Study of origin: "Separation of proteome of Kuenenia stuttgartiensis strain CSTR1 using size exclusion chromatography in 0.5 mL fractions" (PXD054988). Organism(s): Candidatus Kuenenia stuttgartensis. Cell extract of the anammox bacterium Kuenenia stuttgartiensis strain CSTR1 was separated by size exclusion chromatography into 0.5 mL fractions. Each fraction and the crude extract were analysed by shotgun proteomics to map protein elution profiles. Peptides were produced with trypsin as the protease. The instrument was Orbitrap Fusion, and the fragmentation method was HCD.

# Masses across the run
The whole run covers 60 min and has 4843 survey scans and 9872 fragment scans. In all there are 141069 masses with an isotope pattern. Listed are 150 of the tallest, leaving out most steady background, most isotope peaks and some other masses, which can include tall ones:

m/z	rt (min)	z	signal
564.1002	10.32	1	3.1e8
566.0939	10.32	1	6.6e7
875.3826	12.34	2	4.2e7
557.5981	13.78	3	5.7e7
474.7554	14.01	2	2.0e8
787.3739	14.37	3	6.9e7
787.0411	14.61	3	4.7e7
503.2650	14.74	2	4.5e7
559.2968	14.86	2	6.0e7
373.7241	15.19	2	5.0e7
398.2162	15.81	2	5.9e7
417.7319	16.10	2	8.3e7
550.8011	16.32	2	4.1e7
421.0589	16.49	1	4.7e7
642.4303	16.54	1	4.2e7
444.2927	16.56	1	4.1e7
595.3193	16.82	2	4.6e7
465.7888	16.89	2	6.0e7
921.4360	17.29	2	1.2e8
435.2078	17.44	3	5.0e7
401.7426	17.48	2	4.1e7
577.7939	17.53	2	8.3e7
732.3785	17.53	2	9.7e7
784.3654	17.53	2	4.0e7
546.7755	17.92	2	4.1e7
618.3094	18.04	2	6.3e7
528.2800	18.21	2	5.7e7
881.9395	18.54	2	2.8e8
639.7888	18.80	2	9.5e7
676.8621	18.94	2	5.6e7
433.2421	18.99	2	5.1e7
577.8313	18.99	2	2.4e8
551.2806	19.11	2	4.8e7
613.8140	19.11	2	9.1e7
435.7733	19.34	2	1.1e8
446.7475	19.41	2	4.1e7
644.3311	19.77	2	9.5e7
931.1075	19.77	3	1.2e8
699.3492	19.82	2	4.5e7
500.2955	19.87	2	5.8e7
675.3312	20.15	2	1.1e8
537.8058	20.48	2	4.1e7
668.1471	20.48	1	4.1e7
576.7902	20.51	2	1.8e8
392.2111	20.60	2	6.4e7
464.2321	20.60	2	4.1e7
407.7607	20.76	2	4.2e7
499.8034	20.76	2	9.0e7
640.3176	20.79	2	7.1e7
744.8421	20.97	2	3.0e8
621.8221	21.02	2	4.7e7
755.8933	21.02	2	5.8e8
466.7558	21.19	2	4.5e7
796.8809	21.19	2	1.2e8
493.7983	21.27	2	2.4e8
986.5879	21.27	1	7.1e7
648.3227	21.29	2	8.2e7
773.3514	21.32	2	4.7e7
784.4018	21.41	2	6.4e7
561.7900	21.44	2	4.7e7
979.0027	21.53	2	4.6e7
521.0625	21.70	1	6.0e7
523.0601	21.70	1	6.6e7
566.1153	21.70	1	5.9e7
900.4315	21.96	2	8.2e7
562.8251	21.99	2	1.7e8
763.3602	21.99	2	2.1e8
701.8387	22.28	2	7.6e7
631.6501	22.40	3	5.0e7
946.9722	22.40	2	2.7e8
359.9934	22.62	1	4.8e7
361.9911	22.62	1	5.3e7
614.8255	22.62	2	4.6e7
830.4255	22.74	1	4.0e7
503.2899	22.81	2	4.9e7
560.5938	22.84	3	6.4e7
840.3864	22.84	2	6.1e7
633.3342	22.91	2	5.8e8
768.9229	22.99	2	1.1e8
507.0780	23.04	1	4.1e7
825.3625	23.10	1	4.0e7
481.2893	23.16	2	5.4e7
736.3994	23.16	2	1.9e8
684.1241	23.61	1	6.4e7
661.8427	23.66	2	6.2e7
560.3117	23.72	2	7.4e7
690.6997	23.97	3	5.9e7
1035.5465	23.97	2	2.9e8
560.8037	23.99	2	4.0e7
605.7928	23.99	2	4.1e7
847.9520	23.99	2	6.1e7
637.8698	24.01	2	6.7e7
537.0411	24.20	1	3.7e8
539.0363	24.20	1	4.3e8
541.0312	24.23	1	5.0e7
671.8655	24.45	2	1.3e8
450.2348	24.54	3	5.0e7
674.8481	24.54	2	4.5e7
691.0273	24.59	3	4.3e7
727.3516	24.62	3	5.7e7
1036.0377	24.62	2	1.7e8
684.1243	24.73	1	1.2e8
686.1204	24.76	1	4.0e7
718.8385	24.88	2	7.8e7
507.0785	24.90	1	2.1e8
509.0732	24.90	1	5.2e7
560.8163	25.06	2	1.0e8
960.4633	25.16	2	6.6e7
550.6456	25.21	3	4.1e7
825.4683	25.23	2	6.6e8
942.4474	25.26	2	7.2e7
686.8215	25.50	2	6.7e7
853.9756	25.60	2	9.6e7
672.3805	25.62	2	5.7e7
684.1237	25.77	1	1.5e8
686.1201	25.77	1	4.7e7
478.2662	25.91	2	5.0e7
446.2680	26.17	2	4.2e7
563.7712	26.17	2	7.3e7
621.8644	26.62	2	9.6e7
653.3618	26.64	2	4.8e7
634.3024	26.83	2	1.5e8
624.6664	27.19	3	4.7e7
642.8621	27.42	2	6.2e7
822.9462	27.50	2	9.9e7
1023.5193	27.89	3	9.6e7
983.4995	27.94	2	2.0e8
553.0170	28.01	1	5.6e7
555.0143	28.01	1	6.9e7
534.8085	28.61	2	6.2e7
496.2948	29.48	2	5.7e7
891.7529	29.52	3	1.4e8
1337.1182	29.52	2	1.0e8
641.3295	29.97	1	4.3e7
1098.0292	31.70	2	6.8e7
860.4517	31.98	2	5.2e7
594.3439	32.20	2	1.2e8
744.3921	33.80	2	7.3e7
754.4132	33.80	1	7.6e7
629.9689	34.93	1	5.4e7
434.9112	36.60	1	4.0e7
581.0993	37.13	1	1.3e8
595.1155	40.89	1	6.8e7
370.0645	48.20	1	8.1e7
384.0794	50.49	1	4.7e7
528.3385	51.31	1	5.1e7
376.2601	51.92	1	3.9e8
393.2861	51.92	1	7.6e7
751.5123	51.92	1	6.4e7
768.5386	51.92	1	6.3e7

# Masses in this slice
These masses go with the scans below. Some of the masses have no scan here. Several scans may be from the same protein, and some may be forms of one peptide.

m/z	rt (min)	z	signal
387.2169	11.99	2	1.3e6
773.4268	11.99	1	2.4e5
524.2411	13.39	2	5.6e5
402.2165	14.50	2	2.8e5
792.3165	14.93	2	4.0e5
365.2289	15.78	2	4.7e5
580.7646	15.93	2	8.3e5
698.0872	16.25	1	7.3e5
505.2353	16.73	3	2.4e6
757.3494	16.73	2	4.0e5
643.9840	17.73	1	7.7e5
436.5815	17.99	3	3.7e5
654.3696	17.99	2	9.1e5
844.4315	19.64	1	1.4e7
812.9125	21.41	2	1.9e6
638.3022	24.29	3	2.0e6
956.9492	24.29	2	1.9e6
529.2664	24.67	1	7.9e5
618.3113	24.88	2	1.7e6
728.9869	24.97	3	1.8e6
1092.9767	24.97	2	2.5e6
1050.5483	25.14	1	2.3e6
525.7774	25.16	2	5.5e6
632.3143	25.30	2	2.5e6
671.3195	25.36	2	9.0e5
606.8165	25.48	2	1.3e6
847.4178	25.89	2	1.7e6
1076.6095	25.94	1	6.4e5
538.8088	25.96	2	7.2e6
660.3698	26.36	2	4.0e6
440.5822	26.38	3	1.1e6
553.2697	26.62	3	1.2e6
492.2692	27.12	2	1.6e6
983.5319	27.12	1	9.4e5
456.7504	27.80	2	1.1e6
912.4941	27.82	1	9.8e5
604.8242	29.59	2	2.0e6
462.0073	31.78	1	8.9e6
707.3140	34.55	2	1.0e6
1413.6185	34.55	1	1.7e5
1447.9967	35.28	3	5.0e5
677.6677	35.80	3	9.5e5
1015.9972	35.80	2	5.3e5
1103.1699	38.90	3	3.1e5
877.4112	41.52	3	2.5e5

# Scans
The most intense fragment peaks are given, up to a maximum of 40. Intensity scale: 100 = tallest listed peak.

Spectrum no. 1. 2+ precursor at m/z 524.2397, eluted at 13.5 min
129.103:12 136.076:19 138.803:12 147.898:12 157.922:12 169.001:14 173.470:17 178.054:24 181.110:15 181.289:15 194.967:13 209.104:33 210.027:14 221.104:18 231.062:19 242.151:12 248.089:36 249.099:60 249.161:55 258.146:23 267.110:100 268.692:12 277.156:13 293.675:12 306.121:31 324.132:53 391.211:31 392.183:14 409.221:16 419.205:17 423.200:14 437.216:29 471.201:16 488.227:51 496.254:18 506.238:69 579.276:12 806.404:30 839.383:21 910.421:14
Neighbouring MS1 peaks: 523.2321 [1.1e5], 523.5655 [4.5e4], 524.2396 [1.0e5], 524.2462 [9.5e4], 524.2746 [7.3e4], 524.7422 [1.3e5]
Candidate sequences: {"HAFGETEEK": "35%"}
Protein: Pyruvoyl-dependent arginine decarboxylase AaxB (speA, Q1PZS9, Kuenenia stuttgartiensis), if the peptide is right
Fragment ions:
- 506.24: y4
- 839.38: y7 +FGE
- 910.42: y8 +A
- 209.10: b2 +HA
- 129.10: y1-18
- 258.15: y2-18
- 488.23: y4-18
- 181.11: a2

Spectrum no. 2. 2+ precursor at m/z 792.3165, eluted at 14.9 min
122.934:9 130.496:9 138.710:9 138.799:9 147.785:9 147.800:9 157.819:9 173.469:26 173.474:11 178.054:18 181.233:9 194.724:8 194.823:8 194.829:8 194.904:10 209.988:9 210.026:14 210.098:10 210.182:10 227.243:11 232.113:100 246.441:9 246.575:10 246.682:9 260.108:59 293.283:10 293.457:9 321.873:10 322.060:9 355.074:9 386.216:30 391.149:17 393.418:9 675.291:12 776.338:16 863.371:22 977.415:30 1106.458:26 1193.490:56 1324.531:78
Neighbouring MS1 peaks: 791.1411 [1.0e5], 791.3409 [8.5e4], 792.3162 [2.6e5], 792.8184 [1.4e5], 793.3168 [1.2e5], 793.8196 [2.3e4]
Candidate sequences: {"C(cam)VMSENSTC(cam)EPNR": "99%"}
Protein: Pyruvoyl-dependent arginine decarboxylase AaxB (speA, Q1PZS9, Kuenenia stuttgartiensis)
Fragment ions:
- 386.22: y3 +PNR
- 675.29: y5 +C(cam)E
- 776.34: y6 +T
- 863.37: y7 +S
- 977.42: y8 +N
- 1106.46: y9 +E
- 1193.49: y10 +S
- 1324.53: y11 +M
- 260.11: b2 +C(cam)V
- 391.15: b3 +M
- 232.11: a2

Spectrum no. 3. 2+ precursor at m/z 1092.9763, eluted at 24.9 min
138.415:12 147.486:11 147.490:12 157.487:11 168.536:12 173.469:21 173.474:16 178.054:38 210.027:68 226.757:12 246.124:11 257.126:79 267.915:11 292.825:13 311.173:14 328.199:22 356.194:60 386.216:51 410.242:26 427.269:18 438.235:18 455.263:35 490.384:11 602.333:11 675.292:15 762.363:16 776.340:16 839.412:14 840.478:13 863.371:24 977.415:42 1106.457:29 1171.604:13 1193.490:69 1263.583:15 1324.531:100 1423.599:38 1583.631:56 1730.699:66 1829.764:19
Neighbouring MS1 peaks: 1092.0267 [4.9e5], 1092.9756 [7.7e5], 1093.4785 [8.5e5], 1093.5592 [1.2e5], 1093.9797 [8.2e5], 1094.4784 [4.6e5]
Relative to scan 2, this peptide measures about 601.32 Da heavier. Recurring here: scan 2's y3, y5, y6, y7, y8, y9, y10 and y11.
Candidate sequences: {"AGQVVFC(cam)VMSENSTC(cam)EPNR": "99%"}
Protein: Pyruvoyl-dependent arginine decarboxylase AaxB (speA, Q1PZS9, Kuenenia stuttgartiensis)
Fragment ions:
- 386.22: y3 +PNR
- 675.29: y5 +C(cam)E
- 776.34: y6 +T
- 863.37: y7 +S
- 977.42: y8 +N
- 1106.46: y9 +E
- 1193.49: y10 +S
- 1324.53: y11 +M
- 1423.60: y12 +V
- 1583.63: y13 +C(cam)
- 1730.70: y14 +F
- 1829.76: y15 +V
- 257.13: b3 +AGQ
- 356.19: b4 +V
- 455.26: b5 +V
- 602.33: b6 +F
- 762.36: b7 +C(cam)
- 438.24: b5-17
- 328.20: a4
- 427.27: a5

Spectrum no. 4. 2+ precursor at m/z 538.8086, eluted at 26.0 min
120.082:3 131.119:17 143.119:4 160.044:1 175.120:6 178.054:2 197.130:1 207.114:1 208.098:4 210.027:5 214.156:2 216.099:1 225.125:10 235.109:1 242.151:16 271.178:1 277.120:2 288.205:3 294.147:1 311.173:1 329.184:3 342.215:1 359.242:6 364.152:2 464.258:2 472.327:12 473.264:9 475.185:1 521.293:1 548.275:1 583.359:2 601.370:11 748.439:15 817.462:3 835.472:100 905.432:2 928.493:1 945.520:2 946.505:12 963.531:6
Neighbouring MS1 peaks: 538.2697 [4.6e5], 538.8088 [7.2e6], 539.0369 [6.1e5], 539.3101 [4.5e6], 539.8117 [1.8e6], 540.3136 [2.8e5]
Candidate sequences: {"LQSFELALR": "99%"}
Protein: Pyruvoyl-dependent arginine decarboxylase AaxB (speA, Q1PZS9, Kuenenia stuttgartiensis)
Fragment ions:
- 175.12: y1 +R
- 288.21: y2 +L
- 359.24: y3 +A
- 472.33: y4 +L
- 601.37: y5 +E
- 748.44: y6 +F
- 835.47: y7 +S
- 963.53: y8 +Q
- 242.15: b2 +LQ
- 329.18: b3 +S
- 271.18: y2-17
- 342.22: y3-17
- 583.36: y5-18
- 817.46: y7-18
- 945.52: y8-18
- 946.51: y8-17
- 473.26: y8-18^2+
- 225.13: b2-17
- 311.17: b3-18
- 214.16: a2
- 207.11: internal SF-28
- 216.10: internal QS
- 235.11: internal SF
- 277.12: internal FE
- 364.15: internal SFE
- 120.08: immonium F

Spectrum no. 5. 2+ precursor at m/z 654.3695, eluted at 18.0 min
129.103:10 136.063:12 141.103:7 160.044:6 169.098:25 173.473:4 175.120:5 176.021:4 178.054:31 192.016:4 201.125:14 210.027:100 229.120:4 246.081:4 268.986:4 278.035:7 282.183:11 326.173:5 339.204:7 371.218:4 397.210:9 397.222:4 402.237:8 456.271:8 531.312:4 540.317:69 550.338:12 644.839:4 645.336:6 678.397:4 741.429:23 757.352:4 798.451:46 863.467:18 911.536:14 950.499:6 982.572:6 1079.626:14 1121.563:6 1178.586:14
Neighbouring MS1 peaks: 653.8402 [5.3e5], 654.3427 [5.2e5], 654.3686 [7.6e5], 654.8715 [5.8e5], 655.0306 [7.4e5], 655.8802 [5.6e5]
Candidate sequences: {"DIPAIGPGGKPTGK": "90%"}
Protein: Putative oxygen sensitive ribonucleoside triphosphate reductase NrdD (nrdD, Q1PZG5, Kuenenia stuttgartiensis)
Fragment ions:
- 402.24: y4
- 741.43: y8
- 371.22: y8^2+
- 798.45: y9 +G
- 911.54: y10 +I
- 456.27: y10^2+
- 982.57: y11 +A
- 1079.63: y12 +P
- 540.32: y12^2+
- 229.12: b2 +DI
- 326.17: b3 +P
- 397.21: b4 +A
- 129.10: y1-18
- 531.31: y12-18^2+
- 201.13: a2
- 141.10: internal PA-28
- 169.10: internal PA
- 282.18: internal IPA
- 339.20: internal PAIG

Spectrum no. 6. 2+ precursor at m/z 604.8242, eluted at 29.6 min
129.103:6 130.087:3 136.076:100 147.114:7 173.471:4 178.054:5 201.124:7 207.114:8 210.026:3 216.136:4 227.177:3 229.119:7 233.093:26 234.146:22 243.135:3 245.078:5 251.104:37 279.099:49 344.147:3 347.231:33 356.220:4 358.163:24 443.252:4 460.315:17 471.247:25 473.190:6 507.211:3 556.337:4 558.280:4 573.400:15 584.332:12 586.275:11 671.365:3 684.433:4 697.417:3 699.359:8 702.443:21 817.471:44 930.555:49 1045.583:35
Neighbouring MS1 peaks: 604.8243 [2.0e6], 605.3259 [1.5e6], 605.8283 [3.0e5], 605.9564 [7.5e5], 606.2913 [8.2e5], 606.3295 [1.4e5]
Candidate sequences: {"YDLDELILSK": "99%"}
Protein: Putative oxygen sensitive ribonucleoside triphosphate reductase NrdD (nrdD, Q1PZG5, Kuenenia stuttgartiensis)
Fragment ions:
- 147.11: y1 +K
- 234.15: y2 +S
- 347.23: y3 +L
- 460.32: y4 +I
- 573.40: y5 +L
- 702.44: y6 +E
- 817.47: y7 +D
- 930.56: y8 +L
- 1045.58: y9 +D
- 279.10: b2 +YD
- 507.21: b4 +LD
- 129.10: y1-18
- 130.09: y1-17
- 216.14: y2-18
- 684.43: y6-18
- 251.10: a2
- 201.12: internal LS
- 227.18: internal LI
- 229.12: internal DL
- 243.14: internal EL
- 245.08: internal DE
- 344.15: internal DLD
- 356.22: internal ELI
- 358.16: internal LDE
- 471.25: internal LDEL
- 473.19: internal DLDE
- 136.08: immonium Y

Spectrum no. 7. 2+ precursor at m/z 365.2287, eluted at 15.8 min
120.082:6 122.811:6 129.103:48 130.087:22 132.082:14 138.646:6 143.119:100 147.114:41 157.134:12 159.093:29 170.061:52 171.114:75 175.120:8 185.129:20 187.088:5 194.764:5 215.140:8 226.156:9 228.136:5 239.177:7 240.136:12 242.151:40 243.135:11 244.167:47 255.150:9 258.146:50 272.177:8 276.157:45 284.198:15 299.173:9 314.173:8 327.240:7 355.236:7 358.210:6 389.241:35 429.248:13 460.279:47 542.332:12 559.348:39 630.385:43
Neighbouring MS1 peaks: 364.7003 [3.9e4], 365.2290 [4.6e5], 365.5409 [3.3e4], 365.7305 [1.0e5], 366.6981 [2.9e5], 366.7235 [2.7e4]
Candidate sequences: {"VAVALEK": "98%"}
Protein: Putative oxygen sensitive ribonucleoside triphosphate reductase NrdD (nrdD, Q1PZG5, Kuenenia stuttgartiensis)
Fragment ions:
- 147.11: y1 +K
- 276.16: y2 +E
- 389.24: y3 +L
- 460.28: y4 +A
- 559.35: y5 +V
- 630.39: y6 +A
- 171.11: b2 +VA
- 129.10: y1-18
- 130.09: y1-17
- 258.15: y2-18
- 143.12: a2
- 157.13: internal AL-28
- 185.13: internal AL
- 215.14: internal LE-28
- 242.15: internal AVA
- 243.14: internal LE
- 284.20: internal VAL
- 314.17: internal ALE
- 355.24: internal AVAL

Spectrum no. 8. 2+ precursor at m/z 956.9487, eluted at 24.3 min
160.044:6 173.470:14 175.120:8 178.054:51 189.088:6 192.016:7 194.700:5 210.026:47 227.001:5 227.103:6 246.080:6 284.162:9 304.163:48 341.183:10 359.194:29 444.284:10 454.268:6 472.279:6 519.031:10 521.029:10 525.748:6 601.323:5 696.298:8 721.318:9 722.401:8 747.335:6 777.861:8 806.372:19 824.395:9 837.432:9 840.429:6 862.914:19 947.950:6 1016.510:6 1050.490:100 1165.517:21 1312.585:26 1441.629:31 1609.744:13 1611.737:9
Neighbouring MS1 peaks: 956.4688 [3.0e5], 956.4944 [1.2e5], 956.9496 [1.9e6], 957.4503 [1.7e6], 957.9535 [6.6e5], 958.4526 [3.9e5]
Candidate sequences: {"STLGIEFDPEKNYDER": "99%"}
Protein: Pyruvoyl-dependent arginine decarboxylase AaxB (speA, Q1PZS9, Kuenenia stuttgartiensis)
Fragment ions:
- 175.12: y1 +R
- 304.16: y2 +E
- 696.30: y5 +NYD
- 824.40: y6 +K
- 1050.49: y8 +PE
- 525.75: y8^2+
- 1165.52: y9 +D
- 1312.59: y10 +F
- 1441.63: y11 +E
- 721.32: y11^2+
- 777.86: y12^2+ +I
- 1611.74: y13 +G
- 806.37: y13^2+
- 862.91: y14^2+ +L
- 189.09: b2 +ST
- 359.19: b4 +LG
- 472.28: b5 +I
- 601.32: b6 +E
- 1609.74: b14
- 284.16: b3-18
- 341.18: b4-18
- 454.27: b5-18
- 444.28: a5
- 947.95: parent-18^2+
- 227.10: internal PE
- 747.34: internal PEKNYD

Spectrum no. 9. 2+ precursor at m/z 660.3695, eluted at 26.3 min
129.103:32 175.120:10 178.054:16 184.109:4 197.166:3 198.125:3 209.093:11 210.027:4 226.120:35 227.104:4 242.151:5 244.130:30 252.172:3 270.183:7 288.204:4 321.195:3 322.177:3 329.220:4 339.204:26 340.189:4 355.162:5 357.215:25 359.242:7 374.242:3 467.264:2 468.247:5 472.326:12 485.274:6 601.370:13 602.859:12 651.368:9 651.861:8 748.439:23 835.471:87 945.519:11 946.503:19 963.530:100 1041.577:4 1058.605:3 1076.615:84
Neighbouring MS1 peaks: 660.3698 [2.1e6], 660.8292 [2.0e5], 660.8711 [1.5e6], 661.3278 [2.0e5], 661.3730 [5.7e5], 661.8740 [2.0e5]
Against scan 4, the neutral mass is about 243.12 Da heavier. Shared peaks include that scan's y1, y2, y3, y4, y5, y6, y7 and y8. Shifted by that mass: that scan's b2 to 485.27 (b4 here).
Candidate sequences: {"DKLQSFELALR": "99%"}
Protein: Pyruvoyl-dependent arginine decarboxylase AaxB (speA, Q1PZS9, Kuenenia stuttgartiensis)
Fragment ions:
- 175.12: y1 +R
- 288.20: y2 +L
- 359.24: y3 +A
- 472.33: y4 +L
- 601.37: y5 +E
- 748.44: y6 +F
- 835.47: y7 +S
- 963.53: y8 +Q
- 1076.62: y9 +L
- 602.86: y10^2+ +K
- 244.13: b2 +DK
- 357.22: b3 +L
- 485.27: b4 +Q
- 945.52: y8-18
- 946.50: y8-17
- 1058.61: y9-18
- 226.12: b2-18
- 227.10: b2-17
- 339.20: b3-18
- 340.19: b3-17
- 467.26: b4-18
- 468.25: b4-17
- 329.22: a3
- 651.37: parent-18^2+
- 651.86: parent-17^2+
- 242.15: internal LQ

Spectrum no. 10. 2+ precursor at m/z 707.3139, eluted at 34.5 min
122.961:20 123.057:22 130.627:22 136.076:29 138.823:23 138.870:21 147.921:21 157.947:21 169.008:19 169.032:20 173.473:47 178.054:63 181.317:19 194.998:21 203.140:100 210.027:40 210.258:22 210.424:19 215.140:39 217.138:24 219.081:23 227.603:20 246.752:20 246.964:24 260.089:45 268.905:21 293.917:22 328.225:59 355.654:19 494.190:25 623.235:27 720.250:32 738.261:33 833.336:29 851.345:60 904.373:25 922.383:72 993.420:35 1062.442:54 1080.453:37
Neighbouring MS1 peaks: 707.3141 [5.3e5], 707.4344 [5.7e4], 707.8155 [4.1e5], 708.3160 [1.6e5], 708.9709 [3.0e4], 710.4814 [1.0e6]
Candidate sequences: {"SGDYAEDLAASMLA": "99%"}
Protein: Pyruvoyl-dependent arginine decarboxylase AaxB (speA, Q1PZS9, Kuenenia stuttgartiensis)
Fragment ions:
- 203.14: y2 +LA
- 260.09: b3 +SGD
- 494.19: b5 +YA
- 623.24: b6 +E
- 738.26: b7 +D
- 851.35: b8 +L
- 922.38: b9 +A
- 993.42: b10 +A
- 1080.45: b11 +S
- 720.25: b7-18
- 833.34: b8-18
- 904.37: b9-18
- 1062.44: b11-18
- 219.08: internal SM
- 136.08: immonium Y

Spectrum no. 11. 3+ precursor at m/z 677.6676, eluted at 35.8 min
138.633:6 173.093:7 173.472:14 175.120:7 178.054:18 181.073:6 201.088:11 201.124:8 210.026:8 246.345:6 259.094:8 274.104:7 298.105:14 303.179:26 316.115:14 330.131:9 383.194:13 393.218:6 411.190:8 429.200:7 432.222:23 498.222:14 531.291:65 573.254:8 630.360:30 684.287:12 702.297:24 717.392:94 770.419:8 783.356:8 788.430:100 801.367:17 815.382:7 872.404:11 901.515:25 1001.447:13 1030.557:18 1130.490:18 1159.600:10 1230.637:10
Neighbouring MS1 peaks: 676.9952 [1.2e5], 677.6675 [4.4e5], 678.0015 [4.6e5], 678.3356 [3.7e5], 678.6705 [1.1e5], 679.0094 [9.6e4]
Candidate sequences: {"EADISGEVAEEIASVVEQR": "99%"}
Protein: Putative oxygen sensitive ribonucleoside triphosphate reductase NrdD (nrdD, Q1PZG5, Kuenenia stuttgartiensis)
Fragment ions:
- 175.12: y1 +R
- 303.18: y2 +Q
- 432.22: y3 +E
- 531.29: y4 +V
- 630.36: y5 +V
- 717.39: y6 +S
- 788.43: y7 +A
- 901.52: y8 +I
- 1030.56: y9 +E
- 1159.60: y10 +E
- 1230.64: y11 +A
- 201.09: b2 +EA
- 316.12: b3 +D
- 429.20: b4 +I
- 573.25: b6 +SG
- 702.30: b7 +E
- 801.37: b8 +V
- 872.40: b9 +A
- 1001.45: b10 +E
- 1130.49: b11 +E
- 770.42: y7-18
- 298.11: b3-18
- 411.19: b4-18
- 498.22: b5-18
- 684.29: b7-18
- 783.36: b8-18
- 173.09: a2
- 201.12: internal IS
- 259.09: internal EE
- 274.10: internal SGE
- 330.13: internal AEE

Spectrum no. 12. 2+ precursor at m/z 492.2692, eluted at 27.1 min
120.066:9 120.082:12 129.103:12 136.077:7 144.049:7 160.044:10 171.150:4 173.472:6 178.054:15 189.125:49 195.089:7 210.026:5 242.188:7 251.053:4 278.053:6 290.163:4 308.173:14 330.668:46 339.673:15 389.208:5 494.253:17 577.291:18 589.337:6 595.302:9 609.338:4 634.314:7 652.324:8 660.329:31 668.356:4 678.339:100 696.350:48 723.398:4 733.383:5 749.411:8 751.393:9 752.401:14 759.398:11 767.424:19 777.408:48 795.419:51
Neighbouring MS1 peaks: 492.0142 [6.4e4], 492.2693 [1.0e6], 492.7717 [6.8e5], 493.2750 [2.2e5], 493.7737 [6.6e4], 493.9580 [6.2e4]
Candidate sequences: {"HGLWTTVVA": "99%"}
Protein: Pyruvoyl-dependent arginine decarboxylase AaxB (speA, Q1PZS9, Kuenenia stuttgartiensis)
Fragment ions:
- 189.13: y2 +VA
- 195.09: b2 +HG
- 308.17: b3 +L
- 494.25: b4 +W
- 595.30: b5 +T
- 696.35: b6 +T
- 795.42: b7 +V
- 290.16: b3-18
- 577.29: b5-18
- 678.34: b6-18
- 339.67: b6-18^2+
- 777.41: b7-18
- 389.21: b7-18^2+
- 668.36: a6
- 767.42: a7

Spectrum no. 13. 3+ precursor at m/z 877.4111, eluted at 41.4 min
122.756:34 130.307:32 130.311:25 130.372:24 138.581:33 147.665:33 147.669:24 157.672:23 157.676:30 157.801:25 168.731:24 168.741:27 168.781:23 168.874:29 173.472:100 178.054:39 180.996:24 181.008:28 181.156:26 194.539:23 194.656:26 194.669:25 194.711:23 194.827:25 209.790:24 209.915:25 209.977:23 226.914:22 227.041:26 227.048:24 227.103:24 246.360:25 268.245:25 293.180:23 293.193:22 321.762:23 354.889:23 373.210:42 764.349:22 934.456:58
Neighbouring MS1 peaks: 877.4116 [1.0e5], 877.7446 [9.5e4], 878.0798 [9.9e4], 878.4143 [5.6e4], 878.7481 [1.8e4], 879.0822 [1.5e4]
Candidate sequences: {"SGDYAEDLAASMLASTLGIEFDPEK": "55%"}
Protein: Pyruvoyl-dependent arginine decarboxylase AaxB (speA, Q1PZS9, Kuenenia stuttgartiensis), if the peptide is right
Fragment ions:
- 138.58: y2^2+ +EK
- 373.21: y3 +P
- 764.35: y6 +EFD
- 934.46: y8 +GI

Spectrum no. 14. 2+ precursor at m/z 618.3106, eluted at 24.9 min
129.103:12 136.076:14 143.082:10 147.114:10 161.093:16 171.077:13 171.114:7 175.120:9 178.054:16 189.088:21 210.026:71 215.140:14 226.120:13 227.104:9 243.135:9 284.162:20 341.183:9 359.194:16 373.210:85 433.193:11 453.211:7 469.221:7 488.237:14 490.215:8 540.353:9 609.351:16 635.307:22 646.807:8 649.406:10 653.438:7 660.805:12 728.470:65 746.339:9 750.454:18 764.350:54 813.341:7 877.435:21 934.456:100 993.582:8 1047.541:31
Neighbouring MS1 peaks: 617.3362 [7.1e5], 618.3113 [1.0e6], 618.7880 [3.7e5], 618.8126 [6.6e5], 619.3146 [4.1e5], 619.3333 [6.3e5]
Relative to scan 8, this peptide measures about 677.28 Da lighter. Recurring here: scan 8's b2 and b4. Moved by the same mass: scan 8's y6 to 147.11 (y1 here), y8 to 373.21 (y3 here), y9 to 488.24 (y4 here), y10 to 635.31 (y5 here), y11 to 764.35 (y6 here).
Candidate sequences: {"STLGIEFDPEK": "99%"}
Protein: Pyruvoyl-dependent arginine decarboxylase AaxB (speA, Q1PZS9, Kuenenia stuttgartiensis)
Fragment ions:
- 147.11: y1 +K
- 373.21: y3 +PE
- 488.24: y4 +D
- 635.31: y5 +F
- 764.35: y6 +E
- 877.44: y7 +I
- 934.46: y8 +G
- 1047.54: y9 +L
- 189.09: b2 +ST
- 359.19: b4 +LG
- 129.10: y1-18
- 746.34: y6-18
- 171.08: b2-18
- 284.16: b3-18
- 341.18: b4-18
- 161.09: a2
- 171.11: internal LG
- 215.14: internal TL
- 227.10: internal PE
- 243.14: internal IE

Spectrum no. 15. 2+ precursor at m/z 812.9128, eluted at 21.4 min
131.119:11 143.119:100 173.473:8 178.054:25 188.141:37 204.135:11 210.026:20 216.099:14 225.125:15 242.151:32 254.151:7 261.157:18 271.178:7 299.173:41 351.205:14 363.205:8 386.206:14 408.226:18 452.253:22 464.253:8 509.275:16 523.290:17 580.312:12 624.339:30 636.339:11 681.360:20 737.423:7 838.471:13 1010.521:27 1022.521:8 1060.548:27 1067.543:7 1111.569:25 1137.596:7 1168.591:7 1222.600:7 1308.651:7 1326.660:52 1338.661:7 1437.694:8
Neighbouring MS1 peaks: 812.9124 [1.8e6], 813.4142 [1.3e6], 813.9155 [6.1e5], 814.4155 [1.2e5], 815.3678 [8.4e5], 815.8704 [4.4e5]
Candidate sequences: not identified

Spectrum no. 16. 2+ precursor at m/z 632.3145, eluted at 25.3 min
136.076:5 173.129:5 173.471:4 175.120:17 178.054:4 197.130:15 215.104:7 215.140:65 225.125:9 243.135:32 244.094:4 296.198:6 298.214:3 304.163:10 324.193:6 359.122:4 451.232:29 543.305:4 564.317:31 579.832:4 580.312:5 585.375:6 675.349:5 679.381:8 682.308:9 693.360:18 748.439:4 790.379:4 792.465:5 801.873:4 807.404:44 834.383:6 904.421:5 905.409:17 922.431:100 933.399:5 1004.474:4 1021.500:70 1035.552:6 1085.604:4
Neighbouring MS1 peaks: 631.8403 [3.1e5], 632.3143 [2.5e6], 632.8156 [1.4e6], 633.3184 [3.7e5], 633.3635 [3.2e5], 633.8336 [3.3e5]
Candidate sequences: {"ELVDNELFER": "99%"}
Protein: Putative oxygen sensitive ribonucleoside triphosphate reductase NrdD (nrdD, Q1PZG5, Kuenenia stuttgartiensis)
Fragment ions:
- 175.12: y1 +R
- 304.16: y2 +E
- 451.23: y3 +F
- 564.32: y4 +L
- 693.36: y5 +E
- 807.40: y6 +N
- 922.43: y7 +D
- 1021.50: y8 +V
- 243.14: b2 +EL
- 675.35: y5-18
- 790.38: y6-17
- 904.42: y7-18
- 905.41: y7-17
- 1004.47: y8-17
- 225.13: b2-18
- 324.19: b3-18
- 682.31: b6-18
- 215.14: a2
- 215.10: internal VD
- 244.09: internal NE
- 359.12: internal DNE

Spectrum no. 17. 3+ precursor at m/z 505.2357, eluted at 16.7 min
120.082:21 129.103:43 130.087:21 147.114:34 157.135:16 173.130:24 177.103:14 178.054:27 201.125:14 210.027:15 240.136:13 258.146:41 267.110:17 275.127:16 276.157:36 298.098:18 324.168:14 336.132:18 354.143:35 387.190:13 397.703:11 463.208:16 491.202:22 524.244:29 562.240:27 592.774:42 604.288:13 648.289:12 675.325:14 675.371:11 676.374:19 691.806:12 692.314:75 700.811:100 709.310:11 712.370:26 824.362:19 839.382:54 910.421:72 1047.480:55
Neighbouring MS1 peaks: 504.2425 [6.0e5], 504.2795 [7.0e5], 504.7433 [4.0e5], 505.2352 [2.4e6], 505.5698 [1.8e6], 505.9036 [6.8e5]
Candidate sequences: {"LSEHHAFGETEEK": "99%"}
Protein: Pyruvoyl-dependent arginine decarboxylase AaxB (speA, Q1PZS9, Kuenenia stuttgartiensis)
Fragment ions:
- 147.11: y1 +K
- 276.16: y2 +E
- 692.31: y6
- 839.38: y7 +F
- 910.42: y8 +A
- 1047.48: y9 +H
- 524.24: y9^2+
- 592.77: y10^2+ +H
- 700.81: y12^2+ +SE
- 201.13: b2 +LS
- 604.29: b5 +EHH
- 675.33: b6 +A
- 129.10: y1-18
- 130.09: y1-17
- 258.15: y2-18
- 387.19: y3-18
- 648.29: y11-18^2+
- 691.81: y12-18^2+
- 173.13: a2
- 267.11: internal EH
- 275.13: internal HH
- 336.13: internal SEH-18
- 354.14: internal SEH
- 491.20: internal SEHH
- 120.08: immonium F

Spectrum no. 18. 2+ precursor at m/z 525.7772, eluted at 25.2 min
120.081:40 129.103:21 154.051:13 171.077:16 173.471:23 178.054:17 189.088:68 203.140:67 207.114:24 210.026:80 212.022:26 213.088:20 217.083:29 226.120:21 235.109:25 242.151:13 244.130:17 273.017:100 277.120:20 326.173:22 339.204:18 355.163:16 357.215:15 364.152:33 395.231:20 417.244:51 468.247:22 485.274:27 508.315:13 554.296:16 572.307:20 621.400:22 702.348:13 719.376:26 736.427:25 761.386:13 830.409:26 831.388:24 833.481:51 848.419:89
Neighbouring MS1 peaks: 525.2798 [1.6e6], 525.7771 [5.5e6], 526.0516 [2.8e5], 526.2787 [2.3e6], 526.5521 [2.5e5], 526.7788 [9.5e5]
Against scan 9, the neutral mass is about 269.18 Da lighter. Recurring here: that scan's b2, b3 and b4. Moved by the same mass: scan 9's y4 to 203.14 (y2 here).
Candidate sequences: {"DKLQSFELA": "99%"}
Protein: Pyruvoyl-dependent arginine decarboxylase AaxB (speA, Q1PZS9, Kuenenia stuttgartiensis)
Fragment ions:
- 203.14: y2 +LA
- 244.13: b2 +DK
- 357.22: b3 +L
- 485.27: b4 +Q
- 572.31: b5 +S
- 719.38: b6 +F
- 848.42: b7 +E
- 226.12: b2-18
- 339.20: b3-18
- 468.25: b4-17
- 554.30: b5-18
- 702.35: b6-17
- 830.41: b7-18
- 831.39: b7-17
- 364.15: internal SFE
- 120.08: immonium F

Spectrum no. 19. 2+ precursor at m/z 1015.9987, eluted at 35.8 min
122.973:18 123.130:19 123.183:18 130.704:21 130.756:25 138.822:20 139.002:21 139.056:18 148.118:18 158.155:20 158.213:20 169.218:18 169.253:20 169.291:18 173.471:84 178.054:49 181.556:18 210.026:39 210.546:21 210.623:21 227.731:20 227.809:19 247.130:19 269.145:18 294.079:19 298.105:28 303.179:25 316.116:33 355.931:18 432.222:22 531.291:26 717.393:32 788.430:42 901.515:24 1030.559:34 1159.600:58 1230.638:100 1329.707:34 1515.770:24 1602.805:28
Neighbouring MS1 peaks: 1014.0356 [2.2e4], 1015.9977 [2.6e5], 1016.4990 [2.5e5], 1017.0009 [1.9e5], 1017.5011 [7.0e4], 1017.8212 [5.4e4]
The same neutral mass as scan 11, at another charge and at about the same time. The peaks in common include that scan's y3, y4, y6, y7, y8, y9, y10 and y11.
Candidate sequences: {"EADISGEVAEEIASVVEQR": "99%"}
Protein: Putative oxygen sensitive ribonucleoside triphosphate reductase NrdD (nrdD, Q1PZG5, Kuenenia stuttgartiensis)
Fragment ions:
- 303.18: y2 +QR
- 432.22: y3 +E
- 531.29: y4 +V
- 717.39: y6 +SV
- 788.43: y7 +A
- 901.52: y8 +I
- 1030.56: y9 +E
- 1159.60: y10 +E
- 1230.64: y11 +A
- 1329.71: y12 +V
- 1515.77: y14 +GE
- 1602.81: y15 +S
- 316.12: b3 +EAD
- 298.11: b3-18

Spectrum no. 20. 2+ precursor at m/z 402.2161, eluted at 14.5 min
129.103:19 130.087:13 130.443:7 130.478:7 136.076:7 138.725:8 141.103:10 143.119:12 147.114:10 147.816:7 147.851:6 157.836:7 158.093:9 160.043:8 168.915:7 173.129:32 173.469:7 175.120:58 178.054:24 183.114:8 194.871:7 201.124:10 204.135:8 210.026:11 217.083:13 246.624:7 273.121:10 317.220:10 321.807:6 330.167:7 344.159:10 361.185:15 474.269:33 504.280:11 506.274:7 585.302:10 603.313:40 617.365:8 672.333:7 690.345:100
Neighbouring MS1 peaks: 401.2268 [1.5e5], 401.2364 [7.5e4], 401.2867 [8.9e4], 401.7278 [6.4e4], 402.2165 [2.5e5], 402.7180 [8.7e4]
Candidate sequences: {"ISELADR": "99%"}
Protein: Putative oxygen sensitive ribonucleoside triphosphate reductase NrdD (nrdD, Q1PZG5, Kuenenia stuttgartiensis)
Fragment ions:
- 175.12: y1 +R
- 361.19: y3 +AD
- 474.27: y4 +L
- 603.31: y5 +E
- 690.35: y6 +S
- 201.12: b2 +IS
- 330.17: b3 +E
- 158.09: y1-17
- 273.12: y2-17
- 344.16: y3-17
- 585.30: y5-18
- 672.33: y6-18
- 183.11: b2-18
- 173.13: a2
- 217.08: internal SE

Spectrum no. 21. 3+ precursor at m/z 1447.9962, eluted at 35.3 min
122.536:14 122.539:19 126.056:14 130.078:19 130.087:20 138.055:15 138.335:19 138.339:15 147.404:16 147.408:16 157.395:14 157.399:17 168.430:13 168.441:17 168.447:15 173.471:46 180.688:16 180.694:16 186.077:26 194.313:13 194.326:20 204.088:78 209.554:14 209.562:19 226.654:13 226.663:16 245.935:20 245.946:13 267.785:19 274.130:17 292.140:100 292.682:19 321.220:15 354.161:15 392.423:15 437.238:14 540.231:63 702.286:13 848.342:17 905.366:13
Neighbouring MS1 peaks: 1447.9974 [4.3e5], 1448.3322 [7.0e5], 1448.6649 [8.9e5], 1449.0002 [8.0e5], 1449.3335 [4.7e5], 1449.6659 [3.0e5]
Candidate sequences: none found

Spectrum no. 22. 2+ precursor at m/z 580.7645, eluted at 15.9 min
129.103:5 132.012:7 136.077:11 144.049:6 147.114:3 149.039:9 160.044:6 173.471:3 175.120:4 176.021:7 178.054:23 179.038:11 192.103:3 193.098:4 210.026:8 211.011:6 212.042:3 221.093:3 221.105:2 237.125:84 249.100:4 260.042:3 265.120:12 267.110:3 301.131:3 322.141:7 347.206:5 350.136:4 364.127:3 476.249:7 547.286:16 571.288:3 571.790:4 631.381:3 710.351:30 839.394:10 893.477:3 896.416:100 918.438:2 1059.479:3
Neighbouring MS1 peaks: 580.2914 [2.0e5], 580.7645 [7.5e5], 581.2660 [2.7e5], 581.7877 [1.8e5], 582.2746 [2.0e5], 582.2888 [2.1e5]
Candidate sequences: {"TYGEYAETAR": "99%"}
Protein: Putative oxygen sensitive ribonucleoside triphosphate reductase NrdD (nrdD, Q1PZG5, Kuenenia stuttgartiensis)
Fragment ions:
- 175.12: y1 +R
- 347.21: y3 +TA
- 476.25: y4 +E
- 547.29: y5 +A
- 710.35: y6 +Y
- 839.39: y7 +E
- 896.42: y8 +G
- 1059.48: y9 +Y
- 265.12: b2 +TY
- 322.14: b3 +G
- 237.13: a2
- 193.10: internal YG-28
- 221.09: internal YG
- 350.14: internal YGE
- 136.08: immonium Y

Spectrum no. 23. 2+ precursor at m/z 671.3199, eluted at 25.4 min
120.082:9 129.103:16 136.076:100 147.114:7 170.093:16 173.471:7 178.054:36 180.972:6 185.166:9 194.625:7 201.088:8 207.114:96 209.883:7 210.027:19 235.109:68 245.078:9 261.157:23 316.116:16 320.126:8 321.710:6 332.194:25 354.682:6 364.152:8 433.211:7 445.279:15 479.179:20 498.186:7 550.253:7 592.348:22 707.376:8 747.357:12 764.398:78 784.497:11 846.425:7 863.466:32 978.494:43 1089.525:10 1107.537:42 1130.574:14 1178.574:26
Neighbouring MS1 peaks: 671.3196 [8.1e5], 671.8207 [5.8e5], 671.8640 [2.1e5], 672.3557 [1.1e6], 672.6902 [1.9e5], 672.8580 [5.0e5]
Candidate sequences: {"YAEDVGDFLANK": "99%"}
Protein: CRISPR system Cms protein Csm2 (KsCSTR_22990, Q1Q3H7, Kuenenia stuttgartiensis)
Fragment ions:
- 147.11: y1 +K
- 261.16: y2 +N
- 332.19: y3 +A
- 445.28: y4 +L
- 592.35: y5 +F
- 707.38: y6 +D
- 764.40: y7 +G
- 863.47: y8 +V
- 978.49: y9 +D
- 1107.54: y10 +E
- 1178.57: y11 +A
- 235.11: b2 +YA
- 364.15: b3 +E
- 479.18: b4 +D
- 129.10: y1-18
- 1089.53: y10-18
- 207.11: a2
- 201.09: internal AE
- 245.08: internal ED
- 316.12: internal AED
- 320.13: internal GDF
- 433.21: internal GDFL
- 120.08: immonium F
- 136.08: immonium Y

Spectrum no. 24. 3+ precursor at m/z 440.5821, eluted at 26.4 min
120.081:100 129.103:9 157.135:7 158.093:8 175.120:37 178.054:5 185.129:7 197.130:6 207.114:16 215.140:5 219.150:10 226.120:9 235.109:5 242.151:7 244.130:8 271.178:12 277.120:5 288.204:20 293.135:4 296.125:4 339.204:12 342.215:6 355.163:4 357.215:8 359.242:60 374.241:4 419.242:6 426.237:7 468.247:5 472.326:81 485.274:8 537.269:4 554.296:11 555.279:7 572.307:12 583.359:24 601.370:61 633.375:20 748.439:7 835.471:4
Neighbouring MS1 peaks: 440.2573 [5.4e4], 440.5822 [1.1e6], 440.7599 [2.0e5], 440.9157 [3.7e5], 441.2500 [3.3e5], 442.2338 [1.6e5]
Same neutral mass as scan 9, at another charge and at about the same time. The peaks in common include that scan's b4, y1, y2, y3, y4, y5, y6 and y7.
Candidate sequences: {"DKLQSFELALR": "99%"}
Protein: Pyruvoyl-dependent arginine decarboxylase AaxB (speA, Q1PZS9, Kuenenia stuttgartiensis)
Fragment ions:
- 175.12: y1 +R
- 288.20: y2 +L
- 359.24: y3 +A
- 472.33: y4 +L
- 601.37: y5 +E
- 748.44: y6 +F
- 835.47: y7 +S
- 244.13: b2 +DK
- 357.22: b3 +L
- 485.27: b4 +Q
- 572.31: b5 +S
- 158.09: y1-17
- 271.18: y2-17
- 342.22: y3-17
- 583.36: y5-18
- 226.12: b2-18
- 339.20: b3-18
- 468.25: b4-17
- 554.30: b5-18
- 555.28: b5-17
- 157.14: internal LA-28
- 185.13: internal LA
- 207.11: internal SF-28
- 235.11: internal SF
- 242.15: internal LQ
- 277.12: internal FE
- 120.08: immonium F

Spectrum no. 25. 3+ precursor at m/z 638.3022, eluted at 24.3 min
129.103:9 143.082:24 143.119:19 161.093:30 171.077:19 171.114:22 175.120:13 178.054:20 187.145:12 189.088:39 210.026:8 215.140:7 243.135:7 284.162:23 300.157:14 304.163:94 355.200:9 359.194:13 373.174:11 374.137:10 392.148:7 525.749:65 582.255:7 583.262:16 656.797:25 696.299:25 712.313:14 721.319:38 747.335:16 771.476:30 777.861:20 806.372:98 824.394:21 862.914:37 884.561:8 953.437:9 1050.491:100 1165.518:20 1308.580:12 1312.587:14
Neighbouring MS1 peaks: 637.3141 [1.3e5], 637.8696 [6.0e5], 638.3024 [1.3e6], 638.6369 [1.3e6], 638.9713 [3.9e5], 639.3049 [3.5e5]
The same neutral mass as scan 8, in a different charge state and at about the same time. Recurring here: that scan's y8, y8^2+, y9, y10, y11^2+, y12^2+, y13^2+ and y14^2+.
Candidate sequences: {"STLGIEFDPEKNYDER": "99%"}
Protein: Pyruvoyl-dependent arginine decarboxylase AaxB (speA, Q1PZS9, Kuenenia stuttgartiensis)
Fragment ions:
- 175.12: y1 +R
- 304.16: y2 +E
- 582.26: y4 +YD
- 696.30: y5 +N
- 824.39: y6 +K
- 953.44: y7 +E
- 1050.49: y8 +P
- 525.75: y8^2+
- 1165.52: y9 +D
- 583.26: y9^2+
- 1312.59: y10 +F
- 656.80: y10^2+
- 721.32: y11^2+ +E
- 777.86: y12^2+ +I
- 806.37: y13^2+ +G
- 862.91: y14^2+ +L
- 189.09: b2 +ST
- 359.19: b4 +LG
- 712.31: y11-18^2+
- 171.08: b2-18
- 284.16: b3-18
- 161.09: a2
- 143.12: internal LG-28
- 171.11: internal LG
- 187.15: internal TL-28
- 215.14: internal TL
- 243.14: internal IE
- 300.16: internal GIE
- 355.20: internal PEK
- 374.14: internal EFD-18
- 392.15: internal EFD
- 747.34: internal PEKNYD

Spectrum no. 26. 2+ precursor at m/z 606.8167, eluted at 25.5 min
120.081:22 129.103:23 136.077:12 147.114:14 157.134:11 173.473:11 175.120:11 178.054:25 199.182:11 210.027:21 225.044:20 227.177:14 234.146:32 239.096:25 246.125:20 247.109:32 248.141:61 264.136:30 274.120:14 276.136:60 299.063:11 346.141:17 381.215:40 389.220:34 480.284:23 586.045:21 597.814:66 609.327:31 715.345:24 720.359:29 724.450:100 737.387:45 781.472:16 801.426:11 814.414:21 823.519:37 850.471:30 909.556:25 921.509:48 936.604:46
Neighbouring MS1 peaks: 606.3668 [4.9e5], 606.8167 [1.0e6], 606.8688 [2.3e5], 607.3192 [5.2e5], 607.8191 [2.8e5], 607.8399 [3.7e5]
Candidate sequences: {"QYALQEVFSK": "99%"}
Protein: Putative oxygen sensitive ribonucleoside triphosphate reductase NrdD (nrdD, Q1PZG5, Kuenenia stuttgartiensis)
Fragment ions:
- 147.11: y1 +K
- 234.15: y2 +S
- 381.22: y3 +F
- 480.28: y4 +V
- 609.33: y5 +E
- 737.39: y6 +Q
- 850.47: y7 +L
- 921.51: y8 +A
- 129.10: y1-18
- 720.36: y6-17
- 274.12: b2-18
- 346.14: b3-17
- 715.35: b6-18
- 814.41: b7-18
- 264.14: a2
- 597.81: parent-18^2+
- 120.08: immonium F
- 136.08: immonium Y

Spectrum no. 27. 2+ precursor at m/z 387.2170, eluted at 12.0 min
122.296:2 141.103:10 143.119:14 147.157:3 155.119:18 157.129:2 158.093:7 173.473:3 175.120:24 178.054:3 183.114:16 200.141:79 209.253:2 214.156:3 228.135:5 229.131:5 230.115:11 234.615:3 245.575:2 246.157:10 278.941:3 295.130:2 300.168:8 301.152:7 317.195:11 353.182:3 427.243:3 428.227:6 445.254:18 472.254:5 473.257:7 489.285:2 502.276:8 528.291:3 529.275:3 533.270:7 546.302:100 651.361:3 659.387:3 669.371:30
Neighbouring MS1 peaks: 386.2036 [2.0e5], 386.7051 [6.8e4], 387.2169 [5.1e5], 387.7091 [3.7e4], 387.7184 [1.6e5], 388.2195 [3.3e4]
Candidate sequences: {"NITQAAR": "99%"}
Protein: Pyruvoyl-dependent arginine decarboxylase AaxB (speA, Q1PZS9, Kuenenia stuttgartiensis)
Fragment ions:
- 175.12: y1 +R
- 246.16: y2 +A
- 317.20: y3 +A
- 445.25: y4 +Q
- 546.30: y5 +T
- 659.39: y6 +I
- 228.14: b2 +NI
- 158.09: y1-17
- 229.13: y2-17
- 300.17: y3-17
- 427.24: y4-18
- 428.23: y4-17
- 528.29: y5-18
- 529.28: y5-17
- 200.14: a2
- 230.12: internal TQ
- 301.15: internal TQA

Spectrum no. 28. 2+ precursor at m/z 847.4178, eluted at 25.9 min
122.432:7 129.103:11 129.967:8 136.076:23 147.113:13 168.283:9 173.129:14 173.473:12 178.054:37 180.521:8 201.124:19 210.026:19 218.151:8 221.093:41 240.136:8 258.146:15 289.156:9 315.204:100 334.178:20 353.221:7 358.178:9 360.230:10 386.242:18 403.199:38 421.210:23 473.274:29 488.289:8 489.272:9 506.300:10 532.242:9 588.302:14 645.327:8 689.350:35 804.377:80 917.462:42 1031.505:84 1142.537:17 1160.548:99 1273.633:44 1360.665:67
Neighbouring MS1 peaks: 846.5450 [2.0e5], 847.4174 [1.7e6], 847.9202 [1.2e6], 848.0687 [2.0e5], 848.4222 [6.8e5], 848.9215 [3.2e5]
Candidate sequences: {"YGLSLENLDTDSAPAK": "99%"}
Protein: Putative oxygen sensitive ribonucleoside triphosphate reductase NrdD (nrdD, Q1PZG5, Kuenenia stuttgartiensis)
Fragment ions:
- 147.11: y1 +K
- 218.15: y2 +A
- 315.20: y3 +P
- 386.24: y4 +A
- 473.27: y5 +S
- 588.30: y6 +D
- 689.35: y7 +T
- 804.38: y8 +D
- 917.46: y9 +L
- 1031.51: y10 +N
- 1160.55: y11 +E
- 1273.63: y12 +L
- 1360.67: y13 +S
- 221.09: b2 +YG
- 334.18: b3 +L
- 421.21: b4 +S
- 129.10: y1-18
- 201.12: y2-17
- 1142.54: y11-18
- 403.20: b4-18
- 645.33: b6-18
- 240.14: internal APA
- 258.15: internal GLS
- 136.08: immonium Y

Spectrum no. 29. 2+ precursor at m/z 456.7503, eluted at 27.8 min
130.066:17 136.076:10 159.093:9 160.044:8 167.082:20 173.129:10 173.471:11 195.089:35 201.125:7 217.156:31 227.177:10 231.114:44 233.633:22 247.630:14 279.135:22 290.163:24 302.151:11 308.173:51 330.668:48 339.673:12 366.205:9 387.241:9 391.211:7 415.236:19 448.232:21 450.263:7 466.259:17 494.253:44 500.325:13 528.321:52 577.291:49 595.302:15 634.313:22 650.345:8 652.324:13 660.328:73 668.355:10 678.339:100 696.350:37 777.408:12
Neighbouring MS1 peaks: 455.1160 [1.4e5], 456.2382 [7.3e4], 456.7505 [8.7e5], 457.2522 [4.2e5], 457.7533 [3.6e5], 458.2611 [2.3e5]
Against scan 12, the neutral mass is about 71.04 Da lighter. Shared peaks include that scan's b2, b3, b4, b5 and b6.
Candidate sequences: {"HGLWTTVV": "98%"}
Protein: Pyruvoyl-dependent arginine decarboxylase AaxB (speA, Q1PZS9, Kuenenia stuttgartiensis)
Fragment ions:
- 217.16: y2 +VV
- 195.09: b2 +HG
- 308.17: b3 +L
- 494.25: b4 +W
- 247.63: b4^2+
- 595.30: b5 +T
- 696.35: b6 +T
- 290.16: b3-18
- 577.29: b5-18
- 678.34: b6-18
- 339.67: b6-18^2+
- 777.41: b7-18
- 466.26: a4
- 668.36: a6
- 173.13: internal TV-28
- 201.13: internal TV
- 159.09: immonium W

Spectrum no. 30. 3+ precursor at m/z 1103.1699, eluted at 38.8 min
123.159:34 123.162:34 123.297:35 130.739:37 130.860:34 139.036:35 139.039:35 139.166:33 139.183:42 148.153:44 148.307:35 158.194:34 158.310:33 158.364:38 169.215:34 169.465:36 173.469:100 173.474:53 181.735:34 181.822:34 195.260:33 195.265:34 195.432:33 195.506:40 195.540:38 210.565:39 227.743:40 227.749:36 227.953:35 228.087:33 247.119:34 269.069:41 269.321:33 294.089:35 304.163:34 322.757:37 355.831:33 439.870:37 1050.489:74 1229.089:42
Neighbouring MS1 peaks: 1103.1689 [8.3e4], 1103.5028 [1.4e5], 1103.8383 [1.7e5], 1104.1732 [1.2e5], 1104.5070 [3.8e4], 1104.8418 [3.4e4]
Candidate sequences: {"SGDYAEDLAASMLASTLGIEFDPEKNYDER": "60%"}
Protein: Pyruvoyl-dependent arginine decarboxylase AaxB (speA, Q1PZS9, Kuenenia stuttgartiensis), if the peptide is right
Fragment ions:
- 304.16: y2 +ER
- 1050.49: y8
- 1229.09: y22^2+

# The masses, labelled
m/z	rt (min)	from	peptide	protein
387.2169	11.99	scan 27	NITQAAR	speA
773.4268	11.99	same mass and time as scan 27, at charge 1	NITQAAR	speA
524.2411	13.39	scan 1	HAFGETEEK (only a guess)	speA, if the peptide is right
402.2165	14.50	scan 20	ISELADR	nrdD
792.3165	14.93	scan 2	C(cam)VMSENSTC(cam)EPNR	speA
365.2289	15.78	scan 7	VAVALEK	nrdD
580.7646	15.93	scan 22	TYGEYAETAR	nrdD
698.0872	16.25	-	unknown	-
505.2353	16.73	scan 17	LSEHHAFGETEEK	speA
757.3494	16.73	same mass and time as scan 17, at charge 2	LSEHHAFGETEEK	speA
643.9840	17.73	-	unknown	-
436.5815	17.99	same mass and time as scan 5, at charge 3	DIPAIGPGGKPTGK	nrdD
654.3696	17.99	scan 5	DIPAIGPGGKPTGK	nrdD
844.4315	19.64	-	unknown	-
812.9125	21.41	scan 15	unknown	-
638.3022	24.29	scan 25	STLGIEFDPEKNYDER	speA
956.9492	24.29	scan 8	STLGIEFDPEKNYDER	speA
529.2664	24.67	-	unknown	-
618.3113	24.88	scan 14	STLGIEFDPEK	speA
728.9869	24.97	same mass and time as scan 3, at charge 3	AGQVVFC(cam)VMSENSTC(cam)EPNR	speA
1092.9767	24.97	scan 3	AGQVVFC(cam)VMSENSTC(cam)EPNR	speA
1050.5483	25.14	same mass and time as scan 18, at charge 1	DKLQSFELA	speA
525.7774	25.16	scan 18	DKLQSFELA	speA
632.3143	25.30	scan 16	ELVDNELFER	nrdD
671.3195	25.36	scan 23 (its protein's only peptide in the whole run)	YAEDVGDFLANK	CRISPR system Cms protein Csm2 (Q1Q3H7) (rests on one peptide)
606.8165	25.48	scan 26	QYALQEVFSK	nrdD
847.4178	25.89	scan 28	YGLSLENLDTDSAPAK	nrdD
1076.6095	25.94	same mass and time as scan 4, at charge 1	LQSFELALR	speA
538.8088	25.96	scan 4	LQSFELALR	speA
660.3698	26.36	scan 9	DKLQSFELALR	speA
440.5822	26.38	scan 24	DKLQSFELALR	speA
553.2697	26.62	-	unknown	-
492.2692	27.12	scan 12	HGLWTTVVA	speA
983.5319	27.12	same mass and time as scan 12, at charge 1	HGLWTTVVA	speA
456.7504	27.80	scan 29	HGLWTTVV	speA
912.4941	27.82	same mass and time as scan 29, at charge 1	HGLWTTVV	speA
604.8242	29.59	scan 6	YDLDELILSK	nrdD
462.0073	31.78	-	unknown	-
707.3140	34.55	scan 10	SGDYAEDLAASMLA	speA
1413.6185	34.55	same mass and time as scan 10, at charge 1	SGDYAEDLAASMLA	speA
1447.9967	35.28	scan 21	unknown	-
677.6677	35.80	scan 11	EADISGEVAEEIASVVEQR	nrdD
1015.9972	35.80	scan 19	EADISGEVAEEIASVVEQR	nrdD
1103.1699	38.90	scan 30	SGDYAEDLAASMLASTLGIEFDPEKNYDER (uncertain)	speA, if the peptide is right
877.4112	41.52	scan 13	SGDYAEDLAASMLASTLGIEFDPEK (uncertain)	speA, if the peptide is right

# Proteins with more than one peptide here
- Scans 2, 3, 4, 8, 9, 10, 12, 14, 17, 18, 24, 25, 27 and 29: 12 peptides of Pyruvoyl-dependent arginine decarboxylase AaxB (speA, Q1PZS9, Kuenenia stuttgartiensis). These scans cover residues 68-78, 112-130, 149-191, 206-212 and 216-224 of its 230 residues. Scans 1, 13 and 30 may belong here too.
- Scans 5, 6, 7, 11, 16, 19, 20, 22, 26 and 28: 9 peptides of Putative oxygen sensitive ribonucleoside triphosphate reductase NrdD (nrdD, Q1PZG5, Kuenenia stuttgartiensis). These scans cover residues 136-161, 177-186, 203-212, 238-247, 282-297, 381-404 and 781-787 of its 812 residues.